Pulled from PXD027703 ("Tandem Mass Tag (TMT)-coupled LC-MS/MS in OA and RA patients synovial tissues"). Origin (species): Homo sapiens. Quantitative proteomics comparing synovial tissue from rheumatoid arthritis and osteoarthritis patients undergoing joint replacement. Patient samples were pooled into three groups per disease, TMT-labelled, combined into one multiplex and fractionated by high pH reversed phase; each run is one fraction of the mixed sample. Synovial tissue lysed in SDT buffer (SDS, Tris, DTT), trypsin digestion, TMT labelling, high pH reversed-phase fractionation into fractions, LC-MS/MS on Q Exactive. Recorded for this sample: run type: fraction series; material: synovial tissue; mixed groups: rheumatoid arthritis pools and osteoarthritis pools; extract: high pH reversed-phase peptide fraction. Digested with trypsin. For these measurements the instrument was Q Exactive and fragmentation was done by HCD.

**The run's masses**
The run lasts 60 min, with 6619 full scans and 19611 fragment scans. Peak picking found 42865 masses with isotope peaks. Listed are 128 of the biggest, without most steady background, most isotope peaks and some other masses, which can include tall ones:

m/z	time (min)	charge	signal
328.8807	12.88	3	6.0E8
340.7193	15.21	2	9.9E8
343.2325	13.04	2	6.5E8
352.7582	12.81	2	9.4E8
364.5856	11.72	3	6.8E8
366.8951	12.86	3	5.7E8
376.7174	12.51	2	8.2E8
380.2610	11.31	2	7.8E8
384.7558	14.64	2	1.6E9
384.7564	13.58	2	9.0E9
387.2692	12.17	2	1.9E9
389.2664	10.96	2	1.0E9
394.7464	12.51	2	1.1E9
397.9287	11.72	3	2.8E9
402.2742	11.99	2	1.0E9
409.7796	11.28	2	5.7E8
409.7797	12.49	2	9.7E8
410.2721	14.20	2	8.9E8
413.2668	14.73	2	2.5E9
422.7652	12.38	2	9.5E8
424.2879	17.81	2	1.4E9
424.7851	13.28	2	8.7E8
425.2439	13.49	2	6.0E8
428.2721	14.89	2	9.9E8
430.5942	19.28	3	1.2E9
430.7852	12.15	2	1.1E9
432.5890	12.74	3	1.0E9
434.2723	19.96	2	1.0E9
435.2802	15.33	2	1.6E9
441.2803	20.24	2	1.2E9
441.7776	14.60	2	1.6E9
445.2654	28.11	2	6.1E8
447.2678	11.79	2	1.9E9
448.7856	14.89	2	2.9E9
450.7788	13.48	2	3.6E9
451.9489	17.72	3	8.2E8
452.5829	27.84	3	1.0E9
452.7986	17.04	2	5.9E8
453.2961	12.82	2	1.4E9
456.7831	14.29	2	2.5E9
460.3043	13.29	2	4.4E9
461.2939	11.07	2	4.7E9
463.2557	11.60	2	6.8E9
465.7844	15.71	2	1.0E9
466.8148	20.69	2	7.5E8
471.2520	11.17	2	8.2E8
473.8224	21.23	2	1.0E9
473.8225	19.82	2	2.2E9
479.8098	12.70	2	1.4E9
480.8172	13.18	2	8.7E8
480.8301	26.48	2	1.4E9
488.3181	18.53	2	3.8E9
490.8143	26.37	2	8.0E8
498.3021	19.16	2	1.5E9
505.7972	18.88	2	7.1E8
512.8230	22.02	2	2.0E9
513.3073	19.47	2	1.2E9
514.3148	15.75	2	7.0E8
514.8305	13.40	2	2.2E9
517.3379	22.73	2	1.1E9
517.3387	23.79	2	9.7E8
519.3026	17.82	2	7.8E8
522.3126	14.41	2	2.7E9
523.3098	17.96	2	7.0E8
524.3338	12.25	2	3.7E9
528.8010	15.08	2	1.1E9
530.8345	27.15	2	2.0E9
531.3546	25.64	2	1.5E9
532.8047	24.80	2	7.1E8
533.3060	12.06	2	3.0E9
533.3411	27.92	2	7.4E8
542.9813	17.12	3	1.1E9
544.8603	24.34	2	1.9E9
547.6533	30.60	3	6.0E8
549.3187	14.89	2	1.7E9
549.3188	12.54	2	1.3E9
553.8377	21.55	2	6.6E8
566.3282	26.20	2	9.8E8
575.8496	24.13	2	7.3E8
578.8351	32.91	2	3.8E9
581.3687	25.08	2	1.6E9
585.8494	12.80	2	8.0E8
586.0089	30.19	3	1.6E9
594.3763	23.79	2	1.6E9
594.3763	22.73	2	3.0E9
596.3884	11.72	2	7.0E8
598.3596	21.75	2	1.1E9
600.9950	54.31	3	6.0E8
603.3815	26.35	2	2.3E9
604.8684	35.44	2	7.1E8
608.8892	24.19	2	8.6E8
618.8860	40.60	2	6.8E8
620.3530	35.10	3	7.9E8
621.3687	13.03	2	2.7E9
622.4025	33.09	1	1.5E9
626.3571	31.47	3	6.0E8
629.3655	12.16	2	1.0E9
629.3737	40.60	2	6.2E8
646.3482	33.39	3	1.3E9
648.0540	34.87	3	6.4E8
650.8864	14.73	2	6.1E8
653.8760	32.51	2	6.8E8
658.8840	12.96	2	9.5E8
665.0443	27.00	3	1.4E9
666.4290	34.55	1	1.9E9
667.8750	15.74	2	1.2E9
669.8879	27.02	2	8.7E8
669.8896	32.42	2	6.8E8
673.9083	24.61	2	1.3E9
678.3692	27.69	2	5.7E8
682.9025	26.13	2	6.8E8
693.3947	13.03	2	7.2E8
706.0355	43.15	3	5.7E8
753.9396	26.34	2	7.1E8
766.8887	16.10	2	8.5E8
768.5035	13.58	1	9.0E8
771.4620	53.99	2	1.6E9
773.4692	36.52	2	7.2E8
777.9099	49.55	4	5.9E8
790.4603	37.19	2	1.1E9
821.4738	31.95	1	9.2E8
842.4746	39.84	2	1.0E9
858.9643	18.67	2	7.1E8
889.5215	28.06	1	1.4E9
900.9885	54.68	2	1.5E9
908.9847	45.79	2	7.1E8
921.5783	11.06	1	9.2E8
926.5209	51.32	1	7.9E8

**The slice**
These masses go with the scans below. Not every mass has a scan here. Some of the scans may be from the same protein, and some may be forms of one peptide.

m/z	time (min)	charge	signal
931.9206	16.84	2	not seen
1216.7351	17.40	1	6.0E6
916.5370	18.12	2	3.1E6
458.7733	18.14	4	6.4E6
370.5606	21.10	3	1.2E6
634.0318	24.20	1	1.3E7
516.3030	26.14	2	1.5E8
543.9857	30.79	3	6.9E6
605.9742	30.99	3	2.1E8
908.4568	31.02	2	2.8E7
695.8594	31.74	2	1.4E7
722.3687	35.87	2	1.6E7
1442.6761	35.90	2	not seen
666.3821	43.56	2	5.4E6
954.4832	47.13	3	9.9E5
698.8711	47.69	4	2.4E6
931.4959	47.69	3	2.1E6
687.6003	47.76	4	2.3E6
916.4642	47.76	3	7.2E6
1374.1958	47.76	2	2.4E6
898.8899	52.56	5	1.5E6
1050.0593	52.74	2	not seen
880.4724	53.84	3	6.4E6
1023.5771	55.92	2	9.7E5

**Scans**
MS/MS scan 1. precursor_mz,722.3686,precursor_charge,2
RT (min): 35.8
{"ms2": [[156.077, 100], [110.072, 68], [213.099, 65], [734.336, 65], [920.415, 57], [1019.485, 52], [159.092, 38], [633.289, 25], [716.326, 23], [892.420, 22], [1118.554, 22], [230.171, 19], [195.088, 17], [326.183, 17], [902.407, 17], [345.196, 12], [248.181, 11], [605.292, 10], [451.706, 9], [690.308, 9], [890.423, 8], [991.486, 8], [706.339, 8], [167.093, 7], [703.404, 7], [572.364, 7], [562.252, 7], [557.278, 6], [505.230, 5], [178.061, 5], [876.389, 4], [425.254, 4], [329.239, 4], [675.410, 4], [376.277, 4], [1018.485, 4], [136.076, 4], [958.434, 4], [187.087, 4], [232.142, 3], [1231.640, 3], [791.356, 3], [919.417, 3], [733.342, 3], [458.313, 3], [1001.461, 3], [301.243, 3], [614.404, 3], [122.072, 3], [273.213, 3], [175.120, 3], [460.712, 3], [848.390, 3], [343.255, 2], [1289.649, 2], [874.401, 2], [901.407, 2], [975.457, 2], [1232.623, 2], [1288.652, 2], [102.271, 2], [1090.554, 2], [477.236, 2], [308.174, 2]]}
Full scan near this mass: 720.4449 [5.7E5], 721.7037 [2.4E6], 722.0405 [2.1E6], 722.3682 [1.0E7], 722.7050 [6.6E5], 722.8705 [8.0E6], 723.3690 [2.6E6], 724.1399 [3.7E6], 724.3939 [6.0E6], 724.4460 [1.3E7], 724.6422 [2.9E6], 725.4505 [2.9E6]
Assigned peaks:
156.077 y1 +H
213.099 y2 +G
326.183 y3 +L
425.254 y4 +V
345.196 b1 +[TMT6plex]-D
505.230 b2 +C[Carbamidomethyl]
562.252 b3 +G
633.289 b4 +A
734.336 b5 +T
920.415 b6 +W
1019.485 b7 +V
1118.554 b8 +V
1231.640 b9 +L
1288.652 b10 +G
195.088 y2-18
308.174 y3-18
716.326 b5-18
902.407 b6-18
477.236 a2
605.292 a4
706.339 a5
892.420 a6
991.486 a7
1090.554 a8
110.072 immonium H
159.092 immonium W
230.171 intact tag
1289.649 b10 isotope
Sequences that fit: {"[TMT6plex]-DC[Carbamidomethyl]GATWVVLGH": 0.99}
From: Triosephosphate isomerase (TPI1, P60174)

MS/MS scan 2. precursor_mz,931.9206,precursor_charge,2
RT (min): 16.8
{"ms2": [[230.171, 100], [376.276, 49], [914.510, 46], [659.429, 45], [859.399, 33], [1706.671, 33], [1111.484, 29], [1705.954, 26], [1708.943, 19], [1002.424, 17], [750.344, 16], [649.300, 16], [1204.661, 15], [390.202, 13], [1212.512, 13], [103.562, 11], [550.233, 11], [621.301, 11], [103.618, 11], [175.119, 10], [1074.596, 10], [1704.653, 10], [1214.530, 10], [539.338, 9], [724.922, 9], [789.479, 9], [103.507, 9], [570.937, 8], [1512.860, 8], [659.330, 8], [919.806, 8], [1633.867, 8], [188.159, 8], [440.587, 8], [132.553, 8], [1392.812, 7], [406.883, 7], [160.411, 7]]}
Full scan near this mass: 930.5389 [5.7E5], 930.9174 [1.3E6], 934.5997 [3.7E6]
Assigned peaks:
376.276 y1 +K[TMT6plex]
539.338 y2 +Y
859.399 y4 +C[Carbamidomethyl]C[Carbamidomethyl]
1111.484 y6 +HD
1212.512 y7 +T
390.202 b1 +[TMT6plex]-C[Carbamidomethyl]
550.233 b2 +C[Carbamidomethyl]
649.300 b3 +V
750.344 b4 +T
1002.424 b6 +HD
621.301 a3
230.171 intact tag
Sequences that fit: {"[TMT6plex]-C[Carbamidomethyl]C[Carbamidomethyl]VTHDC[Carbamidomethyl]C[Carbamidomethyl]YK[TMT6plex] via the M+2 peak": 0.99}
From: Phospholipase A2, membrane associated (PLA2G2A, P14555)

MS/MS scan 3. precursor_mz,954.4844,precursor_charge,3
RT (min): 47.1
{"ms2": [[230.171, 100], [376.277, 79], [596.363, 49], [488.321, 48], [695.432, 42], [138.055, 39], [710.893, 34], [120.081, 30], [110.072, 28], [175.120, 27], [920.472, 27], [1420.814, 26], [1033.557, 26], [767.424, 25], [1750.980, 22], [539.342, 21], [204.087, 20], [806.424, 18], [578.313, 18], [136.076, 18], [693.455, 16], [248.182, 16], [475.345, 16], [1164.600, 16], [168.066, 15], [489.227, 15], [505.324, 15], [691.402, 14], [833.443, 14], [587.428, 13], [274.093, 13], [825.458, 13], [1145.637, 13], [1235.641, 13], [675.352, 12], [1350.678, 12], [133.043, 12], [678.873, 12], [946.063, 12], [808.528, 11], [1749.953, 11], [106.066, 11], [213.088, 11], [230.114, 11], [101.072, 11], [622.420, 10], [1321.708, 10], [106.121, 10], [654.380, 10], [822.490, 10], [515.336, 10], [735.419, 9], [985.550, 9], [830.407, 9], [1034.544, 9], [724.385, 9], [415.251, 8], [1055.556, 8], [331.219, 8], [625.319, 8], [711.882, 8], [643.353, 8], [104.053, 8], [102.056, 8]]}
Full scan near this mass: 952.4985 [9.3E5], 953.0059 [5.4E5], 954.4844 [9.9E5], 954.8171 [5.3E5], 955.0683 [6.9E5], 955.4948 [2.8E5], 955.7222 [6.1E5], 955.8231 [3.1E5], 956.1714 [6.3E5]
Assigned peaks:
376.277 y1 +K[TMT6plex]
539.342 y2 +Y
596.363 y3 +G
695.432 y4 +V
808.528 y5 +I
415.251 b2 +[TMT6plex]-NA
578.313 b3 +Y
691.402 b4 +I
806.424 b5 +D
920.472 b6 +N
1033.557 b7 +L
1164.600 b8 +M
1235.641 b9 +A
1350.678 b10 +D
101.072 immonium Q
104.053 immonium M
133.043 immonium C(cam)
136.076 immonium Y
230.171 intact tag
Sequences that fit: {"[TMT6plex]-NAYIDNLMADGTC[Carbamidomethyl]QDAAIVGYK[TMT6plex]": 0.99}
From: Profilin-1 (PFN1, P07737)

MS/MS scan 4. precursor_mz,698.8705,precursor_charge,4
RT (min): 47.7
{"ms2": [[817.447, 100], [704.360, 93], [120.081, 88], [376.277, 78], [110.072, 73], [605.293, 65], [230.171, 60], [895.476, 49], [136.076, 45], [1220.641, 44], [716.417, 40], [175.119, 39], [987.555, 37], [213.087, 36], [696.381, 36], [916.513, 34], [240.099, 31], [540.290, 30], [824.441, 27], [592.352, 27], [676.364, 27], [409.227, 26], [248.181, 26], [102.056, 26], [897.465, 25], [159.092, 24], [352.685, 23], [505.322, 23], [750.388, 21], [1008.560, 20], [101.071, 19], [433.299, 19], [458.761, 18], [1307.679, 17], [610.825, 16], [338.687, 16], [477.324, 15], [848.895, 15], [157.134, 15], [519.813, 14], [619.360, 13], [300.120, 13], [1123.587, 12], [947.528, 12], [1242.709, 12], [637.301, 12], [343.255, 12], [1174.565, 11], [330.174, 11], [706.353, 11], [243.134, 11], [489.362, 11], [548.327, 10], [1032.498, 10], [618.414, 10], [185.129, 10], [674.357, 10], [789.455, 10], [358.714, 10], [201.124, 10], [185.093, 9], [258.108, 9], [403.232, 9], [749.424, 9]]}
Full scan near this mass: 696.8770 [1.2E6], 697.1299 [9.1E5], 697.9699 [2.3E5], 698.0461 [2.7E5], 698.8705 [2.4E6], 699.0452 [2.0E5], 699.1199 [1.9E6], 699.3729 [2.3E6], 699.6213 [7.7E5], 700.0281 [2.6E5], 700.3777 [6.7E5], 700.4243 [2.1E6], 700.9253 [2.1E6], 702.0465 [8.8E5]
Assigned peaks:
175.119 y1 +R
403.232 y3 +LD
540.290 y4 +H
696.381 y6 +GV
824.441 y7 +Q
895.476 y8 +A
1008.560 y9 +I
1123.587 y10 +D
1220.641 y11 +P
610.825 y11^2+
1307.679 y12 +S
605.293 b3 +[TMT6plex]-TC[Carbamidomethyl]N
704.360 b4 +V
817.447 b5 +L
916.513 b6 +V
987.555 b7 +A
676.364 a4
789.455 a5
157.134 internal AL-28
185.093 internal SP
185.129 internal AL
213.087 internal PD
240.099 internal EQ-18
243.134 internal LE
258.108 internal EQ
300.120 internal SPD
101.071 immonium Q
102.056 immonium E
110.072 immonium H
230.171 intact tag
Sequences that fit: {"[TMT6plex]-TC[Carbamidomethyl]NVLVALEQQSPDIAQGVHLDR": 0.99}
From: S-adenosylmethionine synthase isoform type-2 (MAT2A, P31153)

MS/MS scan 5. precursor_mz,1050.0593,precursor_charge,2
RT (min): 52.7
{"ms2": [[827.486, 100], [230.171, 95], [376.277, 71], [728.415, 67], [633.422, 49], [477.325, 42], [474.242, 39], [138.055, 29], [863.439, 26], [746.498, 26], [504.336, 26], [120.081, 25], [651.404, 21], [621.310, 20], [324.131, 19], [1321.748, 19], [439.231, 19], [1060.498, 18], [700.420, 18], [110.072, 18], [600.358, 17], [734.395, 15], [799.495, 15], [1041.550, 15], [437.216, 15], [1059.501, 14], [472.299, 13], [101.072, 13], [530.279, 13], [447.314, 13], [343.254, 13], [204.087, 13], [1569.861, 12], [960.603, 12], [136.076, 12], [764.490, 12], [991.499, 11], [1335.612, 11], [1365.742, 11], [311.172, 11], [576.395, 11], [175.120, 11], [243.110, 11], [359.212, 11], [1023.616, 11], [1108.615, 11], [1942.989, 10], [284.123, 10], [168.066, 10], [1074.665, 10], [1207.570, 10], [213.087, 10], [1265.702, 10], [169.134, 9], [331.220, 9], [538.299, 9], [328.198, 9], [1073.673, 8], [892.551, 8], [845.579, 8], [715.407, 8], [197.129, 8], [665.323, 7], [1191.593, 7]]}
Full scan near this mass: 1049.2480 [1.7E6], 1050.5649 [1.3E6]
Assigned peaks:
376.277 y1 +K[TMT6plex]
447.314 y2 +A
504.336 y3 +G
651.404 y4 +F
764.490 y5 +L
892.551 y6 +Q
1108.615 y8 +SE
359.212 b1 +[TMT6plex]-E
474.242 b2 +D
621.310 b3 +F
734.395 b4 +L
863.439 b5 +E
991.499 b6 +Q
1207.570 b8 +SE
331.220 a1
1041.550 precursor-17^2+
101.072 immonium Q
120.081 immonium F
230.171 intact tag
Sequences that fit: {"[TMT6plex]-EDFLEQSEQLFGAK[TMT6plex]": 0.99}
From: Alpha-2-antiplasmin (SERPINF2, P08697)

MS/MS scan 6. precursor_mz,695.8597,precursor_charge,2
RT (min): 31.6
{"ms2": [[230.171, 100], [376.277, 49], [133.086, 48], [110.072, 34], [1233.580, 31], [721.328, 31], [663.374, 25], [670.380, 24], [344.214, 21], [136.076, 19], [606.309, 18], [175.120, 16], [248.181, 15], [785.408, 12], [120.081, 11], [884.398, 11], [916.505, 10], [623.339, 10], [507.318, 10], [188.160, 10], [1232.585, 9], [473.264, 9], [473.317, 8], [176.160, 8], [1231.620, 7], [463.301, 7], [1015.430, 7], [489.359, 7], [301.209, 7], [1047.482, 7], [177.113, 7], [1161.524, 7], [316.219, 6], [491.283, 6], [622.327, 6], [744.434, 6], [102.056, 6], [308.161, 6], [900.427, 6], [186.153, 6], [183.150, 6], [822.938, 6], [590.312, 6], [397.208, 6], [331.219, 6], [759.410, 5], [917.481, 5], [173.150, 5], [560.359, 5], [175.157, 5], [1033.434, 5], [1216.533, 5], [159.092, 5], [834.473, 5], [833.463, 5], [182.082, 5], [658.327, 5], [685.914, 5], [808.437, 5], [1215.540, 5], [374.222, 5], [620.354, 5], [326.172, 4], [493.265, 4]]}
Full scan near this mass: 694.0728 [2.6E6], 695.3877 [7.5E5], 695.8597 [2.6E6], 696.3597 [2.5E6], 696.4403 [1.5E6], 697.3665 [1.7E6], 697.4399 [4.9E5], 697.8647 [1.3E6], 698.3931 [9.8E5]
Assigned peaks:
376.277 y1 +K[TMT6plex]
507.318 y2 +M
670.380 y3 +Y
785.408 y4 +D
900.427 y5 +D
344.214 b1 +[TMT6plex]-N
491.283 b2 +F
606.309 b3 +D
721.328 b4 +D
884.398 b5 +Y
1015.430 b6 +M
473.264 b2-18
316.219 a1
120.081 immonium F
136.076 immonium Y
230.171 intact tag
Sequences that fit: {"[TMT6plex]-NFDDYMK[TMT6plex]": 0.99}
From: Fatty acid-binding protein, adipocyte (FABP4, P15090) (or a close relative)

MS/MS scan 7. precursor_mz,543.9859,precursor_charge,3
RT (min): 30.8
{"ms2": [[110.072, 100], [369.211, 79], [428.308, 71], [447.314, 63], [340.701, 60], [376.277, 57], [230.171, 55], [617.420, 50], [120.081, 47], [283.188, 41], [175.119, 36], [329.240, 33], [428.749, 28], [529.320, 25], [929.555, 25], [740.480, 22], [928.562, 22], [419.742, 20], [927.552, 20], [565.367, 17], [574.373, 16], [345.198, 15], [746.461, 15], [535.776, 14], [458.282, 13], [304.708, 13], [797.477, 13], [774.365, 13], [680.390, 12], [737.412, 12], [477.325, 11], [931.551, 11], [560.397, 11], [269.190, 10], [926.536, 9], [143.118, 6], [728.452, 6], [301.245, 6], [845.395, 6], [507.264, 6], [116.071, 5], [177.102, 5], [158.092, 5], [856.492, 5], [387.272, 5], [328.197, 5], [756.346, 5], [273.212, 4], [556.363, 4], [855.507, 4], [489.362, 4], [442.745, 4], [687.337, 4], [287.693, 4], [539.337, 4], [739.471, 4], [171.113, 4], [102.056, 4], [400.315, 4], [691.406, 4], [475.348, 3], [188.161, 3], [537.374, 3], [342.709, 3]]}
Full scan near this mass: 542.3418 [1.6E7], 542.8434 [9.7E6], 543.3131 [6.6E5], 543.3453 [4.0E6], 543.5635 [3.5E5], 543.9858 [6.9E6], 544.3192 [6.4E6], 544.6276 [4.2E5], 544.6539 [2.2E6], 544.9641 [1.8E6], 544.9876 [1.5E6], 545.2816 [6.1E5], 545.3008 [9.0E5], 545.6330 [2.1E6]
Assigned peaks:
376.277 y1 +K[TMT6plex]
447.314 y2 +A
560.397 y3 +L
617.420 y4 +G
746.461 y5 +E
329.240 b1 +[TMT6plex]-V
428.308 b2 +V
565.367 b3 +H
283.188 b3^2+
680.390 b4 +D
340.701 b4^2+
737.412 b5 +G
369.211 b5^2+
442.745 b6^2+ +F
507.264 b7^2+ +E
535.776 b8^2+ +G
728.452 y5-18
301.245 a1
400.315 a2
537.374 a3
143.118 internal GL-28
171.113 internal GL
102.056 immonium E
110.072 immonium H
120.081 immonium F
230.171 intact tag
Sequences that fit: {"[TMT6plex]-VVHDGFEGLAK[TMT6plex]": 0.99}
From: ATP-dependent 6-phosphofructokinase, liver type (PFKL, P17858) (or a close relative)

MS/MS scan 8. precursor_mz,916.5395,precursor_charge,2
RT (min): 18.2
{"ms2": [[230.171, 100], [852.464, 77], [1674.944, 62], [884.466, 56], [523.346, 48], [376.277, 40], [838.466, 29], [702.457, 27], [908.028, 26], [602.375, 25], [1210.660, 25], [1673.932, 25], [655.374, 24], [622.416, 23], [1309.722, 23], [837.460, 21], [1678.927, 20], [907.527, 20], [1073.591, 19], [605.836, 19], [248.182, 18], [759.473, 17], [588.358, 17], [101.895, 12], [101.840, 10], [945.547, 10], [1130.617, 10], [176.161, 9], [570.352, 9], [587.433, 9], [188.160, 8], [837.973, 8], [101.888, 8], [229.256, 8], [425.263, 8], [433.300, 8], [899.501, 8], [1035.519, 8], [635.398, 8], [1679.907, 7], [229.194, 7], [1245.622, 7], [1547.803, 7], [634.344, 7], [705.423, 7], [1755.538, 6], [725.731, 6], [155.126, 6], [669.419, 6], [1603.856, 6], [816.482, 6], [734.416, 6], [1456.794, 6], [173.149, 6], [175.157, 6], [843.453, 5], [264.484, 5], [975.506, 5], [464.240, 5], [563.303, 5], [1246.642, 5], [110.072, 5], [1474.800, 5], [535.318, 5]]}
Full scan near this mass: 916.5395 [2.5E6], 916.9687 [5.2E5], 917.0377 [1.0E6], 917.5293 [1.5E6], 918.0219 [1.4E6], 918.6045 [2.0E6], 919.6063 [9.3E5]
Assigned peaks:
376.277 y1 +K[TMT6plex]
523.346 y2 +F
622.416 y3 +V
759.473 y4 +H
1130.617 y7 +NEQ
1245.622 y8 +D
587.433 b1 +[TMT6plex]-K[TMT6plex]
702.457 b2 +D
816.482 b3 +N
945.547 b4 +E
1073.591 b5 +Q
1210.660 b6 +H
605.836 b6^2+
1309.722 b7 +V
655.374 b7^2+
1456.794 b8 +F
907.527 precursor-18^2+
908.028 precursor-17^2+
110.072 immonium H
230.171 intact tag
Sequences that fit: {"[TMT6plex]-K[TMT6plex]DNEQHVFK[TMT6plex]": 0.99}
From: Complement factor B (CFB, P00751)

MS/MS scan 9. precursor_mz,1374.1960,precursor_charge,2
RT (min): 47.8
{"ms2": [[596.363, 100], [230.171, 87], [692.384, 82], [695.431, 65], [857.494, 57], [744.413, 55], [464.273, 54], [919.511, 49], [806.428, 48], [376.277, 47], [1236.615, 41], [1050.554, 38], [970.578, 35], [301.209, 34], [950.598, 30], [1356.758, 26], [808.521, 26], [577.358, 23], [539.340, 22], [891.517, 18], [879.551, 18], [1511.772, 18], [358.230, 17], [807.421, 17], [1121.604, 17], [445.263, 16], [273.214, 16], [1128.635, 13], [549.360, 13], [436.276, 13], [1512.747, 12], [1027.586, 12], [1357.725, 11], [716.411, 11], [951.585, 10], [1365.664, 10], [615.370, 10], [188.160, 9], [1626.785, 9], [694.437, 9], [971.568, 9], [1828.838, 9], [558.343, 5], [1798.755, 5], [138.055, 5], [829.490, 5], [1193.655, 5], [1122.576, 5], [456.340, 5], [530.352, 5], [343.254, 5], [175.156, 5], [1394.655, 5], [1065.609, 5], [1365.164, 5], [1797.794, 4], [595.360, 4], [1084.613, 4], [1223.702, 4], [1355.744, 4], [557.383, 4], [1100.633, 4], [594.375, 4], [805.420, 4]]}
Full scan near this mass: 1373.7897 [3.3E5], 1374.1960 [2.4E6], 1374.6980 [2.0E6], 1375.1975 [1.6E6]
Against scan 3, this peptide measures about 114.05 Da lighter. Shared peaks include scan 3's y1, y2, y3, y4 and y5. Shifted by that mass: that scan's b4 to 577.358 (b3 here), b5 to 692.384 (b4 here), b6 to 806.428 (b5 here), b7 to 919.511 (b6 here), b8 to 1050.554 (b7 here).
Assigned peaks:
376.277 y1 +K[TMT6plex]
539.340 y2 +Y
596.363 y3 +G
695.431 y4 +V
808.521 y5 +I
879.551 y6 +A
950.598 y7 +A
1065.609 y8 +D
1511.772 y12
1626.785 y13 +D
301.209 b1 +[TMT6plex]-A
464.273 b2 +Y
577.358 b3 +I
692.384 b4 +D
806.428 b5 +N
919.511 b6 +L
1050.554 b7 +M
1121.604 b8 +A
1236.615 b9 +D
1797.794 b14
273.214 a1
436.276 a2
549.360 a3
891.517 a6
1365.664 precursor-17^2+
230.171 intact tag
Sequences that fit: {"[TMT6plex]-AYIDNLMADGTC[Carbamidomethyl]QDAAIVGYK[TMT6plex]": 0.99}
From: Profilin-1 (PFN1, P07737)

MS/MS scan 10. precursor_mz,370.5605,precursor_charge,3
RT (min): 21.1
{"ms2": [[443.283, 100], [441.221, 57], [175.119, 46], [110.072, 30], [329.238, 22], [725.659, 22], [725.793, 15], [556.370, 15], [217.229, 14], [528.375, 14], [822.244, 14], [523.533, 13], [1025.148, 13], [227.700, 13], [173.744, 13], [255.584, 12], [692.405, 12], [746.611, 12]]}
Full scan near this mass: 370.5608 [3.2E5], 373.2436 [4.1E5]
Assigned peaks:
175.119 y1 +R
441.221 y3 +HE
329.238 b1 +[TMT6plex]-V
443.283 b2 +N
556.370 b3 +L
528.375 a3
110.072 immonium H
Sequences that fit: {"[TMT6plex]-VNLLHER": 0.95}
From: Protein Niban 1 (NIBAN1, Q9BZQ8)

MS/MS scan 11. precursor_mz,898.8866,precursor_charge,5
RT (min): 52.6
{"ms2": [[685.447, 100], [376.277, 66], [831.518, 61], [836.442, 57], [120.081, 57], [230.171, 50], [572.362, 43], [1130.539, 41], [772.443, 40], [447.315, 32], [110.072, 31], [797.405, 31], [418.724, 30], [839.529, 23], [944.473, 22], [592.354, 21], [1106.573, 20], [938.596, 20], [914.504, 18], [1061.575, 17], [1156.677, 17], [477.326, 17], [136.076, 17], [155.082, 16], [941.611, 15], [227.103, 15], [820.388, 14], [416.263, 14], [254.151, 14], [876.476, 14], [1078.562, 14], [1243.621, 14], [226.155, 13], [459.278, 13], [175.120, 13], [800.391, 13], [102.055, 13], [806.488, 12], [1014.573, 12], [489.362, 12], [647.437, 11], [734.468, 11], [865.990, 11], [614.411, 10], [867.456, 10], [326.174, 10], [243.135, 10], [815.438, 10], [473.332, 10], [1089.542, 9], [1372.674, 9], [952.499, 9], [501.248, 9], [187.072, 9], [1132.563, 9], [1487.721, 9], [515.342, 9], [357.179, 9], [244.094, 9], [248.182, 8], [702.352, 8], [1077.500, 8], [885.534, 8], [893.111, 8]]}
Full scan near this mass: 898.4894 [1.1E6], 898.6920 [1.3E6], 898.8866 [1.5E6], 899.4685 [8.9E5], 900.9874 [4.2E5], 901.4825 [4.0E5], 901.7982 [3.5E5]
Assigned peaks:
376.277 y1 +K[TMT6plex]
447.315 y2 +A
647.437 y4 +SL
734.468 y5 +S
831.518 y6 +P
416.263 y6^2+
1156.677 y9 +PEV
459.278 b3 +[TMT6plex]-ASA
572.362 b4 +I
685.447 b5 +L
839.529 b7 +PG
938.596 b8 +V
254.151 internal PGV
326.174 internal PEV
102.055 immonium E
120.081 immonium F
230.171 intact tag
Sequences that fit: {"[TMT6plex]-ASAILPGVLGSETLSN[Deamidated]EVFQESEEEK[TMT6plex]QPEVPSSLAK[TMT6plex] via the M+2 peak": 0.50, "[TMT6plex]-ASAILPGVLGSETLSNEVFQESEEEK[TMT6plex]QPEVPSSLAK[TMT6plex] via the M+3 peak": 0.15, "[TMT6plex]-ASAILPGVLGSETLSNEVFQ[Deamidated]ESEEEK[TMT6plex]QPEVPSSLAK[TMT6plex] via the M+2 peak": 0.10, "[TMT6plex]-ASAILPGVLGSETLSNEVFQESEEEK[TMT6plex]Q[Deamidated]PEVPSSLAK[TMT6plex] via the M+2 peak": 0.10}
From: Protein Niban 1 (NIBAN1, Q9BZQ8)

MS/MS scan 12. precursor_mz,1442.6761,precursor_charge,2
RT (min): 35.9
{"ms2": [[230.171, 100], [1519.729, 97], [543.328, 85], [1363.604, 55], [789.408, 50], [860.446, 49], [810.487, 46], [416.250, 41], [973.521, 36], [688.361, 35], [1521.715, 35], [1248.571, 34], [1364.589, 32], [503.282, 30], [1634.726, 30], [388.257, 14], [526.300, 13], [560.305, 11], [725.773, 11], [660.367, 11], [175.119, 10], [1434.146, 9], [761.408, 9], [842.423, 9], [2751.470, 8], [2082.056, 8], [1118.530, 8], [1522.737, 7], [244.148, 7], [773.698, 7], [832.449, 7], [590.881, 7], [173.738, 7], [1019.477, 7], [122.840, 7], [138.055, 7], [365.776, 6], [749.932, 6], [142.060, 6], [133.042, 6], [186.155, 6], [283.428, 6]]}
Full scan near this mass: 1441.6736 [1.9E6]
Assigned peaks:
175.119 y1 +R
543.328 y5
810.487 y8 +PGI
1519.729 y15
416.250 b1 +[TMT6plex]-W
503.282 b2 +S
560.305 b3 +G
688.361 b4 +Q
789.408 b5 +T
860.446 b6 +A
973.521 b7 +I
1248.571 b9 +C[Carbamidomethyl]D
1363.604 b10 +N[Deamidated]
526.300 y5-17
842.423 b6-18
388.257 a1
660.367 a4
832.449 a6
133.042 immonium C(cam)
230.171 intact tag
Sequences that fit: {"[TMT6plex]-WSGQTAIC[Carbamidomethyl]DN[Deamidated]GAGYC[Carbamidomethyl]SNPGIPIGTR via the M+2 peak": 0.90}
From: Complement factor B (CFB, P00751)

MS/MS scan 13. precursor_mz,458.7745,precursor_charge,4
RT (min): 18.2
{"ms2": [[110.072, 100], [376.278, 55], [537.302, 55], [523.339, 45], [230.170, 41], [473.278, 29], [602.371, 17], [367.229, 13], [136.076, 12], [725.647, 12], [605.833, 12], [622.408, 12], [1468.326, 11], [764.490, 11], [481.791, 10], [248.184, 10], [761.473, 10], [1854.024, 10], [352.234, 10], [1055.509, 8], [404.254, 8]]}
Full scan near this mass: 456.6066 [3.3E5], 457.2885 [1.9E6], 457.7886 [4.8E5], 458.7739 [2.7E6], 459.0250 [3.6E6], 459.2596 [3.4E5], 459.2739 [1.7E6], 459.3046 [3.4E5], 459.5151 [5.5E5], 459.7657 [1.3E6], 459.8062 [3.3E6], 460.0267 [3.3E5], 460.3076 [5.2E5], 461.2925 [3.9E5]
The same neutral mass as scan 8, at another charge and at about the same time. Shared peaks include that scan's b6^2+, y1, y2 and y3.
Assigned peaks:
376.278 y1 +K[TMT6plex]
523.339 y2 +F
622.408 y3 +V
473.278 b4^2+
537.302 b5^2+ +Q
605.833 b6^2+ +H
110.072 immonium H
230.170 intact tag
Sequences that fit: {"[TMT6plex]-K[TMT6plex]DNEQHVFK[TMT6plex]": 0.98}
From: Complement factor B (CFB, P00751)

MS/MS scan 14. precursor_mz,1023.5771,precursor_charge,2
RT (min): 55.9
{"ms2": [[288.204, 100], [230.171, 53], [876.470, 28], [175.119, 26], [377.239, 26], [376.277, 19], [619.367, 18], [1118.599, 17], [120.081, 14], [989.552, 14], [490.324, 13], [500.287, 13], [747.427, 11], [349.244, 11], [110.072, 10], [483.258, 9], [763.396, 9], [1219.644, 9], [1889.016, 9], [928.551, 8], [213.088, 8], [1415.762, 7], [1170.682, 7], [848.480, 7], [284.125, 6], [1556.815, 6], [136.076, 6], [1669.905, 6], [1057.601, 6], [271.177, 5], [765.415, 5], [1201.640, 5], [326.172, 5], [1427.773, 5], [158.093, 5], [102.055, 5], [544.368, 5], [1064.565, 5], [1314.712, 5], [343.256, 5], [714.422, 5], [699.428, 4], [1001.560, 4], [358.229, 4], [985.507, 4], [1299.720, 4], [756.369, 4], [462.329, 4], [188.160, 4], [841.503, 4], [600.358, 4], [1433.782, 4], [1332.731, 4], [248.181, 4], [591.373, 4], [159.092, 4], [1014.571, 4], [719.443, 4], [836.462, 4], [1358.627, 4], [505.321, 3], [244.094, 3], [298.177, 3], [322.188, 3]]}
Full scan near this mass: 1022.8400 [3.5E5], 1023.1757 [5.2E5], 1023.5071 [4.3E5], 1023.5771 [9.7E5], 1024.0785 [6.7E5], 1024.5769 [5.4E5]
Assigned peaks:
175.119 y1 +R
288.204 y2 +L
500.287 y4 +PD
714.422 y6 +TI
928.551 y8 +TI
1057.601 y9 +E
1170.682 y10 +L
1299.720 y11 +E
1427.773 y12 +Q
1556.815 y13 +E
1669.905 y14 +L
377.239 b1 +[TMT6plex]-F
490.324 b2 +L
619.367 b3 +E
747.427 b4 +Q
876.470 b5 +E
989.552 b6 +L
1118.599 b7 +E
1219.644 b8 +T
1332.731 b9 +I
1433.782 b10 +T
158.093 y1-17
271.177 y2-17
483.258 y4-17
1201.640 b8-18
1314.712 b9-18
1415.762 b10-18
349.244 a1
462.329 a2
591.373 a3
848.480 a5
1014.571 precursor-18^2+
213.088 internal PD
326.172 internal IPD
102.055 immonium E
120.081 immonium F
230.171 intact tag
Sequences that fit: {"[TMT6plex]-FLEQELETITIPDLR": 0.99}
From: Phospholipid transfer protein (PLTP, P55058)

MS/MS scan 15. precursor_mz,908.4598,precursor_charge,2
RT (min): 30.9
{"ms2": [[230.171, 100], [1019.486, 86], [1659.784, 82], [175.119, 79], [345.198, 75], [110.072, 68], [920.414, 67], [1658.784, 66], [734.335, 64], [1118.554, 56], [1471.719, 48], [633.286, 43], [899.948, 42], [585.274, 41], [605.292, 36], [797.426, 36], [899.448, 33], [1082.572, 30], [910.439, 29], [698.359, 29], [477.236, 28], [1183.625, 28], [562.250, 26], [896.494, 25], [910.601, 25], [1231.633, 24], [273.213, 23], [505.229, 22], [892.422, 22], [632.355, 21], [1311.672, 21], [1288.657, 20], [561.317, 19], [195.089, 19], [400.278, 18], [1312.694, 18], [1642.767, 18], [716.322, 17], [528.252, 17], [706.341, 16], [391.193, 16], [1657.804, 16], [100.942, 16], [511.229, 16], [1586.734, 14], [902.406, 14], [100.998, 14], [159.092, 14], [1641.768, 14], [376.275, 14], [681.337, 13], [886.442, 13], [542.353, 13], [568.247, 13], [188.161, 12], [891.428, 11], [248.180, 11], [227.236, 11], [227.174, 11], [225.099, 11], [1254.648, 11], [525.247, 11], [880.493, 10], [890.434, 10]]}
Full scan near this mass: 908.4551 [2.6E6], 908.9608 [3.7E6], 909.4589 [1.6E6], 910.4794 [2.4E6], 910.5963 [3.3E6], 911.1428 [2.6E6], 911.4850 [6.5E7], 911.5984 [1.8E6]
Relative to scan 1, the neutral mass is about 372.18 Da heavier. Shared peaks include scan 1's b3, b4, b5, b6, b7, b8, b9 and b10. Moved by the same mass: that scan's y1 to 528.252 (y4 here), y2 to 585.274 (y5 here), y3 to 698.359 (y6 here), y4 to 797.426 (y7 here).
Assigned peaks:
175.119 y1 +R
391.193 y3 +SE
528.252 y4 +H
585.274 y5 +G
698.359 y6 +L
797.426 y7 +V
896.494 y8 +V
1082.572 y9 +W
1183.625 y10 +T
1254.648 y11 +A
1311.672 y12 +G
1471.719 y13 +C[Carbamidomethyl]
345.198 b1 +[TMT6plex]-D
505.229 b2 +C[Carbamidomethyl]
562.250 b3 +G
633.286 b4 +A
734.335 b5 +T
920.414 b6 +W
1019.486 b7 +V
1118.554 b8 +V
1231.633 b9 +L
1288.657 b10 +G
511.229 y4-17
568.247 y5-17
681.337 y6-17
716.322 b5-18
902.406 b6-18
477.236 a2
605.292 a4
706.341 a5
892.422 a6
899.448 precursor-18^2+
899.948 precursor-17^2+
195.089 internal GH
225.099 internal HS
110.072 immonium H
159.092 immonium W
230.171 intact tag
Sequences that fit: {"[TMT6plex]-DC[Carbamidomethyl]GATWVVLGHSER": 0.99}
From: Triosephosphate isomerase (TPI1, P60174)

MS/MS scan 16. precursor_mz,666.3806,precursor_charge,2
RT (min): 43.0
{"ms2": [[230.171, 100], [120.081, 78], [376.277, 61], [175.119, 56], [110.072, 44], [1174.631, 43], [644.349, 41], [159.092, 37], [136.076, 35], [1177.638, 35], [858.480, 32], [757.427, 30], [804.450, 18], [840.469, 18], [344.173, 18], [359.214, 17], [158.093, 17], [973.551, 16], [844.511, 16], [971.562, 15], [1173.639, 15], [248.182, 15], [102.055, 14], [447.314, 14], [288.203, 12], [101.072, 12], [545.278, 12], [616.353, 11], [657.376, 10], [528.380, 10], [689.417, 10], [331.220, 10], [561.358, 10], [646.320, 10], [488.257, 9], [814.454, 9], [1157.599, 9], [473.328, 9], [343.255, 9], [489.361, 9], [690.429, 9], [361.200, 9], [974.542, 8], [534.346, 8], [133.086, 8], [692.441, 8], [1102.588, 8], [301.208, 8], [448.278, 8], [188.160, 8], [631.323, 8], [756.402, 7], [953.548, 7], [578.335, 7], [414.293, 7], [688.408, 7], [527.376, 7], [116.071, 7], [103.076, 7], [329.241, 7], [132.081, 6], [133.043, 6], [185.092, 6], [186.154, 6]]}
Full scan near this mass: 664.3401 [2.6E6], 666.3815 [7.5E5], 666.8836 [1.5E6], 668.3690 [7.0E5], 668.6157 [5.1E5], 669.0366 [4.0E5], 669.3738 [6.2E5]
Assigned peaks:
175.119 y1 +R
361.200 y2 +W
688.408 y5 +LTL
844.511 y7 +GV
973.551 y8 +E
359.214 b1 +[TMT6plex]-E
488.257 b2 +E
545.278 b3 +G
644.349 b4 +V
757.427 b5 +L
858.480 b6 +T
971.562 b7 +L
158.093 y1-17
344.173 y2-17
840.469 b6-18
953.548 b7-18
331.220 a1
616.353 a4
657.376 precursor-18^2+
102.055 immonium E
159.092 immonium W
230.171 intact tag
Sequences that fit: {"[TMT6plex]-EEGVLTLWR": 0.99}
From: Mitochondrial 2-oxoglutarate/malate carrier protein (SLC25A11, Q02978)

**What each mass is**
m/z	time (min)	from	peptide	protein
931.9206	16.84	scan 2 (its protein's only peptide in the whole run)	[TMT6plex]-C[Carbamidomethyl]C[Carbamidomethyl]VTHDC[Carbamidomethyl]C[Carbamidomethyl]YK[TMT6plex] via the M+2 peak	PLA2G2A (rests on one peptide)
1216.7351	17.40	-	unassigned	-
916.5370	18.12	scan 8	[TMT6plex]-K[TMT6plex]DNEQHVFK[TMT6plex]	CFB
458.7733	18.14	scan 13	[TMT6plex]-K[TMT6plex]DNEQHVFK[TMT6plex]	CFB
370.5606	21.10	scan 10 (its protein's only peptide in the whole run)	[TMT6plex]-VNLLHER	NIBAN1 (rests on one peptide)
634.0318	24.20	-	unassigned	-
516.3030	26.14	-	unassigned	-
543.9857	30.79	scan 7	[TMT6plex]-VVHDGFEGLAK[TMT6plex]	PFKL (or a close relative)
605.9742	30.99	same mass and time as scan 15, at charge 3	[TMT6plex]-DC[Carbamidomethyl]GATWVVLGHSER	TPI1
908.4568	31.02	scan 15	[TMT6plex]-DC[Carbamidomethyl]GATWVVLGHSER	TPI1
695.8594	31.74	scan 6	[TMT6plex]-NFDDYMK[TMT6plex]	FABP4 (or a close relative)
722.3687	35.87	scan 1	[TMT6plex]-DC[Carbamidomethyl]GATWVVLGH	TPI1
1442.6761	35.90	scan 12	[TMT6plex]-WSGQTAIC[Carbamidomethyl]DN[Deamidated]GAGYC[Carbamidomethyl]SNPGIPIGTR via the M+2 peak	CFB
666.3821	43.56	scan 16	[TMT6plex]-EEGVLTLWR	SLC25A11
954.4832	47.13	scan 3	[TMT6plex]-NAYIDNLMADGTC[Carbamidomethyl]QDAAIVGYK[TMT6plex]	PFN1
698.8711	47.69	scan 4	[TMT6plex]-TC[Carbamidomethyl]NVLVALEQQSPDIAQGVHLDR	MAT2A
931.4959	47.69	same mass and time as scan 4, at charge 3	[TMT6plex]-TC[Carbamidomethyl]NVLVALEQQSPDIAQGVHLDR	MAT2A
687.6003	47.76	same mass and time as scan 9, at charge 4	[TMT6plex]-AYIDNLMADGTC[Carbamidomethyl]QDAAIVGYK[TMT6plex]	PFN1
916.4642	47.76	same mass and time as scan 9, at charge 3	[TMT6plex]-AYIDNLMADGTC[Carbamidomethyl]QDAAIVGYK[TMT6plex]	PFN1
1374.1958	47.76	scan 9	[TMT6plex]-AYIDNLMADGTC[Carbamidomethyl]QDAAIVGYK[TMT6plex]	PFN1
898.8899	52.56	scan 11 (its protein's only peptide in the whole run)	[TMT6plex]-ASAILPGVLGSETLSN[Deamidated]EVFQESEEEK[TMT6plex]QPEVPSSLAK[TMT6plex] via the M+2 peak (uncertain)	NIBAN1 (rests on one peptide)
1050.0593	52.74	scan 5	[TMT6plex]-EDFLEQSEQLFGAK[TMT6plex]	SERPINF2
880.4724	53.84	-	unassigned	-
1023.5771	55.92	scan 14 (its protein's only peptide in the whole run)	[TMT6plex]-FLEQELETITIPDLR	PLTP (rests on one peptide)

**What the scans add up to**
- Scans 1 and 15: 2 peptides of Triosephosphate isomerase (TPI1, P60174). These scans cover residues 86-99 of its 249 residues.
- Scans 3 and 9: 2 peptides of Profilin-1 (PFN1, P07737). These scans cover residues 5-26 of its 140 residues.
- Scans 8, 12 and 13: 2 peptides of Complement factor B (CFB, P00751). These scans cover residues 151-175 and 446-454 of its 764 residues.
- Scans 10 and 11: 2 peptides of Protein Niban 1 (NIBAN1, Q9BZQ8). These scans cover residues 413-419 and 601-636 of its 928 residues.